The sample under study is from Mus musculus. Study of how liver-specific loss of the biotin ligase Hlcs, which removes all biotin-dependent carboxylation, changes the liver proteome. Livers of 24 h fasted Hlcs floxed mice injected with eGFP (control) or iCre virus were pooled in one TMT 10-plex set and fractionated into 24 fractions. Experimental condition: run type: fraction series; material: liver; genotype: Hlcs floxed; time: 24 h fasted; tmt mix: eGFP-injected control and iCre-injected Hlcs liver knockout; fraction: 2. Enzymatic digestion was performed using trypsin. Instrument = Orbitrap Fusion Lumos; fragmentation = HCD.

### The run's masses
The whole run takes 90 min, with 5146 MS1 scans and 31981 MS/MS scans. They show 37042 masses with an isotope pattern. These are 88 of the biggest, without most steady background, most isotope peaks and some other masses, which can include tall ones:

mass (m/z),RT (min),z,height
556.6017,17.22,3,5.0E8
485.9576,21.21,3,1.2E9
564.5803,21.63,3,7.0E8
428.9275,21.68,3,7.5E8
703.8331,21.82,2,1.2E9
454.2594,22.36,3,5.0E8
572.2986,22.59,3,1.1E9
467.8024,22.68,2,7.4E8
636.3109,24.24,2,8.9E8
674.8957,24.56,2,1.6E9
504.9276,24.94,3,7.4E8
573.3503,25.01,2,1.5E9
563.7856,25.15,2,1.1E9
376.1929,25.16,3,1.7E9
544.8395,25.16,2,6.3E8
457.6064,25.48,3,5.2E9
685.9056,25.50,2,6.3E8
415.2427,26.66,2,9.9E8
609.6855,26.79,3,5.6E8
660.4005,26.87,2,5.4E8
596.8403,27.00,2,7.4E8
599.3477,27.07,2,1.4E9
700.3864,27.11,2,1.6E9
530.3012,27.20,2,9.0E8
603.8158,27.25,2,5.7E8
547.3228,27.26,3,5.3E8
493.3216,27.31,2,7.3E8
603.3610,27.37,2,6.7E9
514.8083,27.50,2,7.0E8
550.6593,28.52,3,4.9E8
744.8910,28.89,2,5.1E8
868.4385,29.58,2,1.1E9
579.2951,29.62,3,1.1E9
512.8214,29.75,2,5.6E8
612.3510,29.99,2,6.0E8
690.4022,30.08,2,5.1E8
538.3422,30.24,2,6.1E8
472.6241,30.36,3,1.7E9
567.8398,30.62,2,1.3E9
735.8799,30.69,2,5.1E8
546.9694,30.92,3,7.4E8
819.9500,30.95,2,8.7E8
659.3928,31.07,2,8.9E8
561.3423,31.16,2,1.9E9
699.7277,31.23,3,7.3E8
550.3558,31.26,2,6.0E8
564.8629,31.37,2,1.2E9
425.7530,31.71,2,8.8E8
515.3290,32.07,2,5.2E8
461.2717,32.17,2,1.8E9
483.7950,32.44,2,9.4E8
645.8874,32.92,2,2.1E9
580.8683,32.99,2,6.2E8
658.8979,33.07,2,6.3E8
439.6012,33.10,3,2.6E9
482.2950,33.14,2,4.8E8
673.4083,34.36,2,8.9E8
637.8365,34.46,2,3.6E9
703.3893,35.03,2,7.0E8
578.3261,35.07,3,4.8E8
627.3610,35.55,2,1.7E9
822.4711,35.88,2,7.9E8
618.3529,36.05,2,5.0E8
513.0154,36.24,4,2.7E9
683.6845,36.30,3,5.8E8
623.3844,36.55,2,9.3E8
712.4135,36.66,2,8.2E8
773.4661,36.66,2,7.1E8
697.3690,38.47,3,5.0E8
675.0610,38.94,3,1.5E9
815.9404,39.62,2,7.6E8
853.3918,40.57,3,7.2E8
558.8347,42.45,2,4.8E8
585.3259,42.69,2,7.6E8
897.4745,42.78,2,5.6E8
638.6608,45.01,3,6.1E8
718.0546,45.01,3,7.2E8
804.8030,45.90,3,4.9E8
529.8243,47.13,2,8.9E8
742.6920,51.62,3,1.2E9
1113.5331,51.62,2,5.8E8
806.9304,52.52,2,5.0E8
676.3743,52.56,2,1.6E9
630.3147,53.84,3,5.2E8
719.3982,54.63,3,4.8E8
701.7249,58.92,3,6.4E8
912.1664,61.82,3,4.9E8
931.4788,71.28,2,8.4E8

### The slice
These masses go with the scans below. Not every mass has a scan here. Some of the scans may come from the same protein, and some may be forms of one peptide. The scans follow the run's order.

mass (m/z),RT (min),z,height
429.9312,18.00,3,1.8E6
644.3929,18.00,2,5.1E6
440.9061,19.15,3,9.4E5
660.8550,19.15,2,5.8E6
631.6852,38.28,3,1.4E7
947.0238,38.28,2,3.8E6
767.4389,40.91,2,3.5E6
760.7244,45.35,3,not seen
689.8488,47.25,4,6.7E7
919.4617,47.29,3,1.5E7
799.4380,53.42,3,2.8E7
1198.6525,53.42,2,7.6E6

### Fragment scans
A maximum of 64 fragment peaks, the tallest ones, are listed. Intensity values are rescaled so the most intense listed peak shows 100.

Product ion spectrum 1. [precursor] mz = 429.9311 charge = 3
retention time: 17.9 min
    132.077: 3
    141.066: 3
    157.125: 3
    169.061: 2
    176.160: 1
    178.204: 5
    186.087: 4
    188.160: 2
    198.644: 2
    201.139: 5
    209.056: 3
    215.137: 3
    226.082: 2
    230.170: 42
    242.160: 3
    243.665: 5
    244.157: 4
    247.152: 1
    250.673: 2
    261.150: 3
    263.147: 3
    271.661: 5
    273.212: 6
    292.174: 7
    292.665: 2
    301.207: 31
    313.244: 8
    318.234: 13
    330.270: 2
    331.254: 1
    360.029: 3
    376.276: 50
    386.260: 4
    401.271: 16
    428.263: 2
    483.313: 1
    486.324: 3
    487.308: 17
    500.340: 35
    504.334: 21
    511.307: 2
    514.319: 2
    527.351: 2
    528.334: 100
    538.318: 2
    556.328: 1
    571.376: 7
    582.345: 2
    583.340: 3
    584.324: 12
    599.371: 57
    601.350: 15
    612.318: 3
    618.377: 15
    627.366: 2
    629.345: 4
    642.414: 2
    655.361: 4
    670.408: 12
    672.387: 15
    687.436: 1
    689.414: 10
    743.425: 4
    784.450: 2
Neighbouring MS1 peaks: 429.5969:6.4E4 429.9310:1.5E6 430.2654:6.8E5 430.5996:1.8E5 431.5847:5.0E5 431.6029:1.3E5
Matched peaks: 376.276 is y1; 504.334 is y2; 618.377 is y3; 689.414 is y4; 301.207 is b1; 528.334 is b3; 599.371 is b4; 670.408 is b5; 784.450 is b6; 486.324 is y2-H2O; 487.308 is y2-NH3; 244.157 is y2-NH3^2+; 601.350 is y3-NH3; 672.387 is y4-NH3; 743.425 is y5-NH3; 511.307 is b3-NH3; 582.345 is b4-NH3; 273.212 is a1; 401.271 is a2; 500.340 is a3; 571.376 is a4; 642.414 is a5; 186.087 is int(AN); 230.170 is cleaved tag
Sequence: (tmt)-AQVAANQK(tmt)
Probability: 99%
Protein: 5-oxoprolinase (Oplah, Q8K010)

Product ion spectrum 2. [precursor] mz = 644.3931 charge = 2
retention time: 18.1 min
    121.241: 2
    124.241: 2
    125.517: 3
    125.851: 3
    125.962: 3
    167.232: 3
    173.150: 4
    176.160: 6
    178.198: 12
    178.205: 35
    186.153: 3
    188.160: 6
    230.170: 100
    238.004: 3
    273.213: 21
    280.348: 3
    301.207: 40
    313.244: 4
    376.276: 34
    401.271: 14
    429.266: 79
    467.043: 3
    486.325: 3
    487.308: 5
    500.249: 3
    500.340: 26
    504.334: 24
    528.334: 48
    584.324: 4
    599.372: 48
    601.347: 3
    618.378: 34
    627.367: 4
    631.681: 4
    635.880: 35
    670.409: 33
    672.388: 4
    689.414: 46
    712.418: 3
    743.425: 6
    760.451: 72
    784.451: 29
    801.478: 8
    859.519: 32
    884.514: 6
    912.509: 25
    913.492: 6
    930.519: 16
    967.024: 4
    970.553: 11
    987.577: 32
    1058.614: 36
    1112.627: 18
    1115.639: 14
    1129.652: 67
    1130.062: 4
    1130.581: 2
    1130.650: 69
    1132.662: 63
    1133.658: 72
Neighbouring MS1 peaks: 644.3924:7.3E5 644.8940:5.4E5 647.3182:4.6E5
Same neutral mass as scan 1, in a different charge state and at about the same time. Recurring here: that scan's b3, b4, b5, b6, y1, y2, y3 and y4.
Matched peaks: 376.276 is y1; 504.334 is y2; 618.378 is y3; 689.414 is y4; 760.451 is y5; 859.519 is y6; 987.577 is y7; 301.207 is b1; 429.266 is b2; 528.334 is b3; 599.372 is b4; 670.409 is b5; 784.451 is b6; 912.509 is b7; 486.325 is y2-H2O; 487.308 is y2-NH3; 601.347 is y3-NH3; 672.388 is y4-NH3; 743.425 is y5-NH3; 970.553 is y7-NH3; 273.213 is a1; 401.271 is a2; 500.340 is a3; 884.514 is a7; 635.880 is prec-NH3^2+; 230.170 is cleaved tag
Sequence: (tmt)-AQVAANQK(tmt)
Probability: 99%
Protein: 5-oxoprolinase (Oplah, Q8K010)

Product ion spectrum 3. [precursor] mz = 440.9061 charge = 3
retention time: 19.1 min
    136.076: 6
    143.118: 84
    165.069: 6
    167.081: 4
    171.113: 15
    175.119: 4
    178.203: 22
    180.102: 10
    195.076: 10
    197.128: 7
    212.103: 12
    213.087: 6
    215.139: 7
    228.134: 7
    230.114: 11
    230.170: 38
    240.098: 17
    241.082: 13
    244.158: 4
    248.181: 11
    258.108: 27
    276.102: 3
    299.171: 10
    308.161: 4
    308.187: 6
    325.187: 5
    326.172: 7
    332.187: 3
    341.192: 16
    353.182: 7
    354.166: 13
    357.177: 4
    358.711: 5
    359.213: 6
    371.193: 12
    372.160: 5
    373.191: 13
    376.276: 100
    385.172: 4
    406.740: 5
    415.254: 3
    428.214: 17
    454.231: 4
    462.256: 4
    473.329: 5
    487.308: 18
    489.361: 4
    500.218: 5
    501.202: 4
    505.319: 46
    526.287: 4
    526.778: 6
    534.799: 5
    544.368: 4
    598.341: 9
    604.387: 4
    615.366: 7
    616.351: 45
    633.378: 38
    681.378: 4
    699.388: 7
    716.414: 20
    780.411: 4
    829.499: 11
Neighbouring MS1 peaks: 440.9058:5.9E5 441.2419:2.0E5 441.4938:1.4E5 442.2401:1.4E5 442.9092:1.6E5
Matched peaks: 376.276 is y1; 505.319 is y2; 633.378 is y3; 780.411 is y4; 171.113 is b2; 299.171 is b3; 428.214 is b4; 487.308 is y2-H2O; 244.158 is y2-H2O^2+; 615.366 is y3-H2O; 616.351 is y3-NH3; 308.187 is y3-H2O^2+; 716.414 is y4-CH4SO; 829.499 is y5-CH4SO; 143.118 is a2; 228.134 is int(VQ); 230.114 is int(QE-CO); 240.098 is int(QE-H2O); 258.108 is int(QE); 276.102 is int(M(ox)Q); 353.182 is int(QEI-H2O); 357.177 is int(VQE); 371.193 is int(QEI); 230.170 is cleaved tag
Sequence: AVQEIM(ox)QEK(tmt)
Probability: 99%
Protein: Trifunctional purine biosynthetic protein adenosine-3 (Gart, Q64737)

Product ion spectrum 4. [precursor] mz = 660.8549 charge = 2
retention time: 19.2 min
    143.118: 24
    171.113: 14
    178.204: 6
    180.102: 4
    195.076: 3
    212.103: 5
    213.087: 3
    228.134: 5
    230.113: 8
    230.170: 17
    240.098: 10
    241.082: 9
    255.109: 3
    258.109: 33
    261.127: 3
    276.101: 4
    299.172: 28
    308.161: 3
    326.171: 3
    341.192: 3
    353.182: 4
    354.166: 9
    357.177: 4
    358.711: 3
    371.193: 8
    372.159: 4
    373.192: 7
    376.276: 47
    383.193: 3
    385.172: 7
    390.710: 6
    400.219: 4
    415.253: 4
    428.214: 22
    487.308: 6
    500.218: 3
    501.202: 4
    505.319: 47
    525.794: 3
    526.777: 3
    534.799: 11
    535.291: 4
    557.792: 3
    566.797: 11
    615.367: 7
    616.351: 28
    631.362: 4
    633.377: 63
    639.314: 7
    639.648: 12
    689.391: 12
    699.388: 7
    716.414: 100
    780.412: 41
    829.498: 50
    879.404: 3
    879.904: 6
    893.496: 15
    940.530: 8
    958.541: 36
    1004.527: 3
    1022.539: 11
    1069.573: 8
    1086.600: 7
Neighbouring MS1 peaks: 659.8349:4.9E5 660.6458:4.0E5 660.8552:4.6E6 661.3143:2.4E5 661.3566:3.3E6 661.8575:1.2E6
Same neutral mass as scan 3, at another charge and at about the same time. Shared peaks include that scan's b2, b3, b4, y1, y2, y3 and y4.
Matched peaks: 376.276 is y1; 505.319 is y2; 633.377 is y3; 780.412 is y4; 390.710 is y4^2+; 893.496 is y5; 1022.539 is y6; 171.113 is b2; 299.172 is b3; 428.214 is b4; 487.308 is y2-H2O; 615.367 is y3-H2O; 616.351 is y3-NH3; 716.414 is y4-CH4SO; 358.711 is y4-CH4SO^2+; 829.498 is y5-CH4SO; 958.541 is y6-CH4SO; 1004.527 is y6-H2O; 1086.600 is y7-CH4SO; 566.797 is y7-H2O^2+; 143.118 is a2; 400.219 is a4; 228.134 is int(VQ); 230.113 is int(QE-CO); 240.098 is int(QE-H2O); 258.109 is int(QE); 261.127 is int(IM(ox)); 276.101 is int(M(ox)Q); 353.182 is int(QEI-H2O); 357.177 is int(VQE); 371.193 is int(QEI); 230.170 is cleaved tag
Sequence: AVQEIM(ox)QEK(tmt)
Probability: 99%
Protein: Trifunctional purine biosynthetic protein adenosine-3 (Gart, Q64737)

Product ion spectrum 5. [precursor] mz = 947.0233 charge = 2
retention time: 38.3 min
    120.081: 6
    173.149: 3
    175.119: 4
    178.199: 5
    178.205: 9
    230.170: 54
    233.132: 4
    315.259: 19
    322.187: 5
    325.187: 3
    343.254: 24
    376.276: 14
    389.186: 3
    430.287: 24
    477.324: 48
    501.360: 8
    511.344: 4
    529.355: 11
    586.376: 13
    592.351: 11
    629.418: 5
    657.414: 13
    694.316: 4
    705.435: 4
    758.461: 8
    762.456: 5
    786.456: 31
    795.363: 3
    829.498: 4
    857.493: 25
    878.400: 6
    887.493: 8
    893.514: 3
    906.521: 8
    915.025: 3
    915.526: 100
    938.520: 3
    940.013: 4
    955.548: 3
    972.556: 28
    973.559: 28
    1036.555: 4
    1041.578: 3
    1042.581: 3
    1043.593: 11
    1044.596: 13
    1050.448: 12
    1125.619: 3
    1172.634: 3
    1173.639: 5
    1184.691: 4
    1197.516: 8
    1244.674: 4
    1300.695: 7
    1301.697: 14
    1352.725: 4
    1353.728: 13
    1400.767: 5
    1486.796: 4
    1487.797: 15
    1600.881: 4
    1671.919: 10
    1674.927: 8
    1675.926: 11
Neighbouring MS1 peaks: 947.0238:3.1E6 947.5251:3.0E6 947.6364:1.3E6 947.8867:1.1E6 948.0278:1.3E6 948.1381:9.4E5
Matched peaks: 376.276 is y1; 477.324 is y2; 592.351 is y3; 705.435 is y4; 1036.555 is y7; 343.254 is b1; 430.287 is b2; 529.355 is b3; 586.376 is b4; 657.414 is b5; 786.456 is b6; 857.493 is b7; 1041.578 is b9; 1301.697 is b11; 972.556 is y7-CH4SO; 1043.593 is y8-CH4SO; 1172.634 is y9-CH4SO; 1300.695 is y11-CH4SO; 1486.796 is y13-CH4SO; 511.344 is b3-H2O; 1352.725 is b12-CH4SO; 315.259 is a1; 501.360 is a3; 629.418 is a5; 758.461 is a6; 829.498 is a7; 915.025 is prec-CH4SO^2+; 230.170 is cleaved tag; 973.559 is y7-CH4SO M+1; 1042.581 is b9 M+1; 1044.596 is y8-CH4SO M+1
Sequence: (tmt)-ISVGAEAPSM(ox)IDTK(tmt)
Probability: 99%
Protein: 5-oxoprolinase (Oplah, Q8K010)

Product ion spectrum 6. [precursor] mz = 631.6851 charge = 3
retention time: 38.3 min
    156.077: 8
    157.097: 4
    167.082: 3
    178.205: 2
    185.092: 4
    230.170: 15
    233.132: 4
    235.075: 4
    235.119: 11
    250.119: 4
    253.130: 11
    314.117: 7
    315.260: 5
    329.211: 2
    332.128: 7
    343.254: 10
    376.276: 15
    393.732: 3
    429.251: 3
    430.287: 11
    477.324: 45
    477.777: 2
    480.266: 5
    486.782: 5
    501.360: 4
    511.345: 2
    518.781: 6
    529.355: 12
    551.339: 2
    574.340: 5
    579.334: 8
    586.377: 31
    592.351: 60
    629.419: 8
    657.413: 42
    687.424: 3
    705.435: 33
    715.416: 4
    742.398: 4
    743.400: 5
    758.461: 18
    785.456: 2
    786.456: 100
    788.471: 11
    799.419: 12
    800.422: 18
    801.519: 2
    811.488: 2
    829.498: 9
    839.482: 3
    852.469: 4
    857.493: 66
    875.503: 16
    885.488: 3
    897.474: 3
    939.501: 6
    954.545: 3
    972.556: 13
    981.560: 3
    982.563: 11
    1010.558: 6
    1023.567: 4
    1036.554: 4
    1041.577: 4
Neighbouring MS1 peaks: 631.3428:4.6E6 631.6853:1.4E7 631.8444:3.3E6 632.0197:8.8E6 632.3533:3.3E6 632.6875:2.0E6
Same neutral mass as scan 5, in a different charge state and at about the same time. Recurring here: scan 5's b6, b7, b9, y1, y2, y3, y4 and y7.
Matched peaks: 376.276 is y1; 477.324 is y2; 592.351 is y3; 705.435 is y4; 852.469 is y5; 939.501 is y6; 1036.554 is y7; 518.781 is y7^2+; 343.254 is b1; 430.287 is b2; 529.355 is b3; 586.377 is b4; 657.413 is b5; 786.456 is b6; 857.493 is b7; 954.545 is b8; 1041.577 is b9; 574.340 is y3-H2O; 687.424 is y4-H2O; 788.471 is y5-CH4SO; 875.503 is y6-CH4SO; 972.556 is y7-CH4SO; 486.782 is y7-CH4SO^2+; 511.345 is b3-H2O; 839.482 is b7-H2O; 1023.567 is b9-H2O; 315.260 is a1; 501.360 is a3; 629.419 is a5; 758.461 is a6; 829.498 is a7; 157.097 is int(VG); 167.082 is int(PS-H2O); 185.092 is int(PS); 235.075 is int(SM(ox)); 314.117 is int(PSM(ox)-H2O); 332.128 is int(PSM(ox)); 230.170 is cleaved tag
Sequence: (tmt)-ISVGAEAPSM(ox)IDTK(tmt)
Probability: 99%
Protein: 5-oxoprolinase (Oplah, Q8K010)

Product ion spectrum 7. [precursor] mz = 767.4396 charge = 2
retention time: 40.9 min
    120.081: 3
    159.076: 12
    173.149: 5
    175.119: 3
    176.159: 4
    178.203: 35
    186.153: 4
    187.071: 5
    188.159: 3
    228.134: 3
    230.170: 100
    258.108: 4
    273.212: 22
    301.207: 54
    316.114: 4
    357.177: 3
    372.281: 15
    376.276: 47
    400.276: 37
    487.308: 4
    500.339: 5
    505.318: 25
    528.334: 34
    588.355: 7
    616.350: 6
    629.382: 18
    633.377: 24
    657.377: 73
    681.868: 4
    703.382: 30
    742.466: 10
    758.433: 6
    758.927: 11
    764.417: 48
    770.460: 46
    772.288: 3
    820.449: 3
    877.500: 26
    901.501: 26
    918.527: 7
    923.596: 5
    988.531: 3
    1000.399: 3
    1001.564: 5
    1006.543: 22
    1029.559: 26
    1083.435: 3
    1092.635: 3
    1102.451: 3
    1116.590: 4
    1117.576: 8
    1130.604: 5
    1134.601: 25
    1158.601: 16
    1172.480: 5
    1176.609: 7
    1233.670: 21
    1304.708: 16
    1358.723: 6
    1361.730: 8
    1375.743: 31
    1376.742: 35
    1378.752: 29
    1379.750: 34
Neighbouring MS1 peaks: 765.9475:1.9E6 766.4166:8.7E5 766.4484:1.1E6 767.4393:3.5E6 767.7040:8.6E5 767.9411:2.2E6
Relative to scan 3, this peptide measures about 213.17 Da heavier. The peaks in common include that scan's y1, y2 and y3.
Matched peaks: 376.276 is y1; 505.318 is y2; 633.377 is y3; 764.417 is y4; 877.500 is y5; 1006.543 is y6; 1134.601 is y7; 1233.670 is y8; 301.207 is b1; 400.276 is b2; 528.334 is b3; 657.377 is b4; 770.460 is b5; 901.501 is b6; 1029.559 is b7; 1158.601 is b8; 487.308 is y2-H2O; 616.350 is y3-NH3; 988.531 is y6-H2O; 1116.590 is y7-H2O; 1117.576 is y7-NH3; 273.212 is a1; 372.281 is a2; 500.339 is a3; 629.382 is a4; 742.466 is a5; 1001.564 is a7; 1130.604 is a8; 758.433 is prec-H2O^2+; 758.927 is prec-NH3^2+; 228.134 is int(VQ); 258.108 is int(QE); 357.177 is int(VQE); 230.170 is cleaved tag
Sequence: (tmt)-AVQEIMQEK(tmt)
Probability: 99%
Protein: Trifunctional purine biosynthetic protein adenosine-3 (Gart, Q64737)

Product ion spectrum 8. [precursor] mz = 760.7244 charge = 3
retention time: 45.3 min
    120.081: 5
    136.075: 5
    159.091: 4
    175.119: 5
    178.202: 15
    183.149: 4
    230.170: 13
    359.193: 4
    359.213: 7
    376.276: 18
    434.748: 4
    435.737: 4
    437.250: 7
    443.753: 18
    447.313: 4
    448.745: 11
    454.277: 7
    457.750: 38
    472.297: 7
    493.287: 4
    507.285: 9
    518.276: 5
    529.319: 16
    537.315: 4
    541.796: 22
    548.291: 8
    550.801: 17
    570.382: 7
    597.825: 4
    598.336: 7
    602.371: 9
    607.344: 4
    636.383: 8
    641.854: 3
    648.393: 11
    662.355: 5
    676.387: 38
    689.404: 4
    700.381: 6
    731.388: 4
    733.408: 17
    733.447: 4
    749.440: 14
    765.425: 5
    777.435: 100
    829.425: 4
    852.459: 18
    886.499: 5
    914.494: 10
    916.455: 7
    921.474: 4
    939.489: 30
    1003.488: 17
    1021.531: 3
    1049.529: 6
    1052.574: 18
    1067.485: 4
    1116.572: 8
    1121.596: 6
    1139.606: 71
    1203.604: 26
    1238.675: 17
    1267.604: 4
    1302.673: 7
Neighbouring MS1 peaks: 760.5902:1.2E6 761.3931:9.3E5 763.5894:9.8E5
Matched peaks: 175.119 is y1; 518.276 is y4; 1067.485 is y9; 1267.604 is y11; 359.213 is b1; 472.297 is b2; 529.319 is b3; 676.387 is b4; 777.435 is b5; 914.494 is b6; 457.750 is b6^2+; 507.285 is b7^2+; 550.801 is b8^2+; 607.344 is b9^2+; 454.277 is y4-CH4SO; 700.381 is y6-CH4SO; 829.425 is y7-CH4SO; 916.455 is y8-CH4SO; 1003.488 is y9-CH4SO; 1116.572 is y10-CH4SO; 1203.604 is y11-CH4SO; 1302.673 is y12-CH4SO; 448.745 is b6-H2O^2+; 541.796 is b8-H2O^2+; 598.336 is b9-H2O^2+; 641.854 is b10-H2O^2+; 921.474 is b15-H2O^2+; 648.393 is a4; 749.440 is a5; 886.499 is a6; 437.250 is int(HVSL); 120.081 is immonium F; 230.170 is cleaved tag
Sequence: (tmt)-ELGFTHVSLSSEVM(ox)PM(ox)VR
Probability: 99%
Protein: 5-oxoprolinase (Oplah, Q8K010)

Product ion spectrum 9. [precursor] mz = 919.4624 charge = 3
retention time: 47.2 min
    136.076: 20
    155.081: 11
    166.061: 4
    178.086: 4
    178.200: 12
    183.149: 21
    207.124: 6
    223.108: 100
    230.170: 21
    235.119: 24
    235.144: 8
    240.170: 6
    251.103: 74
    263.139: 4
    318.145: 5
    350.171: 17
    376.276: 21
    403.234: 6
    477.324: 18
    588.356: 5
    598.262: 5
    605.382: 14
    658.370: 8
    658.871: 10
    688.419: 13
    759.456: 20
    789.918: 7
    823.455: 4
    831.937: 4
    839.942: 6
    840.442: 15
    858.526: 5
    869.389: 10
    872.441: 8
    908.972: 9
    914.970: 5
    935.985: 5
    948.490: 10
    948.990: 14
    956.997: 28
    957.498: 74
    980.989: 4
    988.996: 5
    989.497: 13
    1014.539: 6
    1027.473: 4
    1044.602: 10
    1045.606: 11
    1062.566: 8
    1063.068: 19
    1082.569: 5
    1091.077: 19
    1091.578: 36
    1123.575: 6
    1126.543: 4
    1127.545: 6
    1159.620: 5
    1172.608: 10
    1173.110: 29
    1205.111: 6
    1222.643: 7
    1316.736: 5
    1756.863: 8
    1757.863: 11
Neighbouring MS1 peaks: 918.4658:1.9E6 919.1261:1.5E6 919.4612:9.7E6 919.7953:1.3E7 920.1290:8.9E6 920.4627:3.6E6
Matched peaks: 376.276 is y1; 477.324 is y2; 605.382 is y3; 823.455 is y5; 988.996 is y14^2+; 251.103 is b2; 350.171 is b3; 588.356 is y3-NH3; 688.419 is y4-CH4SO; 759.456 is y5-CH4SO; 858.526 is y6-CH4SO; 1044.602 is y7-CH4SO; 1091.578 is y7-NH3; 956.997 is y14-CH4SO^2+; 223.108 is a2; 318.145 is int(YGP); 598.262 is int(PHTFD); 136.076 is immonium Y; 230.170 is cleaved tag; 1045.606 is y7-CH4SO M+1
Sequence: SYVYGPIPHTFDRDWVAM(ox)QTK(tmt)
Probability: 90%
Protein: Cytochrome c oxidase subunit 4 isoform 1, mitochondrial (Cox4i1, P19783)

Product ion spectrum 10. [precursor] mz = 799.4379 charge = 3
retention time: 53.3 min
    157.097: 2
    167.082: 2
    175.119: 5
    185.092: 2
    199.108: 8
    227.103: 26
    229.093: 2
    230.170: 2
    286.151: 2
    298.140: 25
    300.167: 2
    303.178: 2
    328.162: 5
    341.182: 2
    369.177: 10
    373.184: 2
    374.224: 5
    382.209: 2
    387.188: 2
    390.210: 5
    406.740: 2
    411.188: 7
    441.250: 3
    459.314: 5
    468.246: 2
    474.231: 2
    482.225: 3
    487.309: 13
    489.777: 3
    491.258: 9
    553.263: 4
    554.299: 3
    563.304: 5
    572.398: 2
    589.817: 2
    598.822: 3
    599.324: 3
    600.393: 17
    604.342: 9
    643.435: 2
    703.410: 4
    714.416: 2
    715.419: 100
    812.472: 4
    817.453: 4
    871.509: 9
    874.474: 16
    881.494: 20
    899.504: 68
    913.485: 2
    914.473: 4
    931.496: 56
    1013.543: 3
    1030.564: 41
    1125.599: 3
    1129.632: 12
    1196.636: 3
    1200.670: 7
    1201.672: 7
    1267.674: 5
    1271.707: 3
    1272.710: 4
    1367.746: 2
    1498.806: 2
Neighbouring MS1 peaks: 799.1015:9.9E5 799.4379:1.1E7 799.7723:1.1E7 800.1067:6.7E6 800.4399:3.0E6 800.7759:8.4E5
Matched peaks: 175.119 is y1; 303.178 is y2; 390.210 is y3; 491.258 is y4; 604.342 is y5; 703.410 is y6; 817.453 is y7; 874.474 is y8; 931.496 is y9; 1030.564 is y10; 1129.632 is y11; 1200.670 is y12; 1271.707 is y13; 374.224 is b2; 487.309 is b3; 600.393 is b4; 715.419 is b5; 812.472 is b6; 899.504 is b7; 1125.599 is b9; 1196.636 is b10; 1267.674 is b11; 286.151 is y2-NH3; 373.184 is y3-NH3; 474.231 is y4-NH3; 913.485 is y9-H2O; 914.473 is y9-NH3; 1013.543 is y10-NH3; 881.494 is b7-H2O; 459.314 is a3; 572.398 is a4; 871.509 is a7; 157.097 is int(VG); 167.082 is int(PS-H2O); 185.092 is int(PS); 199.108 is int(PE-CO); 227.103 is int(PE); 229.093 is int(GGN); 298.140 is int(PEA); 328.162 is int(VGGN); 369.177 is int(PEAA); 411.188 is int(PSPE); 468.246 is int(PEAAV); 482.225 is int(PSPEA); 553.263 is int(PSPEAA); 230.170 is cleaved tag; 1201.672 is y12 M+1; 1272.710 is y13 M+1
Sequence: (tmt)-GSILDPSPEAAVVGGNVLTSQR
Probability: 99%
Protein: 5-oxoprolinase (Oplah, Q8K010)

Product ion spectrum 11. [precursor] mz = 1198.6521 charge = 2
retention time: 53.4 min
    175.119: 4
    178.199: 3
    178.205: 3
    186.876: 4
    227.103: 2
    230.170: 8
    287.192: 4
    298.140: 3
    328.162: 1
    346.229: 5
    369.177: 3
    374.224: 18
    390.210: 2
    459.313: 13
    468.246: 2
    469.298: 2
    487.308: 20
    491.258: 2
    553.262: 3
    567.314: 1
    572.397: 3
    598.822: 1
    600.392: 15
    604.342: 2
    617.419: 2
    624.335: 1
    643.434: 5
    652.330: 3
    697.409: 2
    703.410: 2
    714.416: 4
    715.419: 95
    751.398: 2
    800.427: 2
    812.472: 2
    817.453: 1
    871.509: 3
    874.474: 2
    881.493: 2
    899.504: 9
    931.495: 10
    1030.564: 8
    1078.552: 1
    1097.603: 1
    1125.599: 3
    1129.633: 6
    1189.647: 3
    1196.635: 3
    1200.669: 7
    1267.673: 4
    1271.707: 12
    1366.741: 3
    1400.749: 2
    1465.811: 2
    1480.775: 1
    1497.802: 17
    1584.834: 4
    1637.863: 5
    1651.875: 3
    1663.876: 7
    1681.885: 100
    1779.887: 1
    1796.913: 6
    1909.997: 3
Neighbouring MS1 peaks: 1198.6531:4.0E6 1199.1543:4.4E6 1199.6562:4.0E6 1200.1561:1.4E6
The same neutral mass as scan 10, at another charge and at about the same time. The peaks in common include that scan's y6, y7, y8, y9, y10, y11, y12 and y13.
Matched peaks: 175.119 is y1; 390.210 is y3; 491.258 is y4; 604.342 is y5; 703.410 is y6; 817.453 is y7; 874.474 is y8; 931.495 is y9; 1030.564 is y10; 1129.633 is y11; 1200.669 is y12; 1271.707 is y13; 1400.749 is y14; 1497.802 is y15; 1584.834 is y16; 1681.885 is y17; 1796.913 is y18; 1909.997 is y19; 287.192 is b1; 374.224 is b2; 487.308 is b3; 600.392 is b4; 715.419 is b5; 812.472 is b6; 899.504 is b7; 1125.599 is b9; 1196.635 is b10; 1267.673 is b11; 1366.741 is b12; 1465.811 is b13; 800.427 is y7-NH3; 1480.775 is y15-NH3; 1663.876 is y17-H2O; 1779.887 is y18-NH3; 469.298 is b3-H2O; 697.409 is b5-H2O; 881.493 is b7-H2O; 346.229 is a2; 459.313 is a3; 572.397 is a4; 871.509 is a7; 1097.603 is a9; 1189.647 is prec-H2O^2+; 227.103 is int(PE); 298.140 is int(PEA); 328.162 is int(VGGN); 369.177 is int(PEAA); 468.246 is int(PEAAV); 553.262 is int(PSPEAA); 567.314 is int(PEAAVV); 230.170 is cleaved tag
Sequence: (tmt)-GSILDPSPEAAVVGGNVLTSQR
Probability: 99%
Protein: 5-oxoprolinase (Oplah, Q8K010)

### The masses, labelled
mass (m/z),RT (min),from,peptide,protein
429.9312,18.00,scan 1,(tmt)-AQVAANQK(tmt),Oplah
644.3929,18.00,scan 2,(tmt)-AQVAANQK(tmt),Oplah
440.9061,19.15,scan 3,AVQEIM(ox)QEK(tmt),Gart
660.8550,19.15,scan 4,AVQEIM(ox)QEK(tmt),Gart
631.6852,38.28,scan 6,(tmt)-ISVGAEAPSM(ox)IDTK(tmt),Oplah
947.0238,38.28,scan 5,(tmt)-ISVGAEAPSM(ox)IDTK(tmt),Oplah
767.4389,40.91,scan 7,(tmt)-AVQEIMQEK(tmt),Gart
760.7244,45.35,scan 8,(tmt)-ELGFTHVSLSSEVM(ox)PM(ox)VR,Oplah
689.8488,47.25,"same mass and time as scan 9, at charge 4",SYVYGPIPHTFDRDWVAM(ox)QTK(tmt),Cox4i1
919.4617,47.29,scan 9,SYVYGPIPHTFDRDWVAM(ox)QTK(tmt),Cox4i1
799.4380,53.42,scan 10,(tmt)-GSILDPSPEAAVVGGNVLTSQR,Oplah
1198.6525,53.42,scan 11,(tmt)-GSILDPSPEAAVVGGNVLTSQR,Oplah

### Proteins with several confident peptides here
- Scans 1, 2, 5, 6, 8, 10 and 11: 4 peptides of 5-oxoprolinase (Oplah, Q8K010). These scans cover residues 210-227, 719-732, 925-932 and 1064-1085 of its 1288 residues.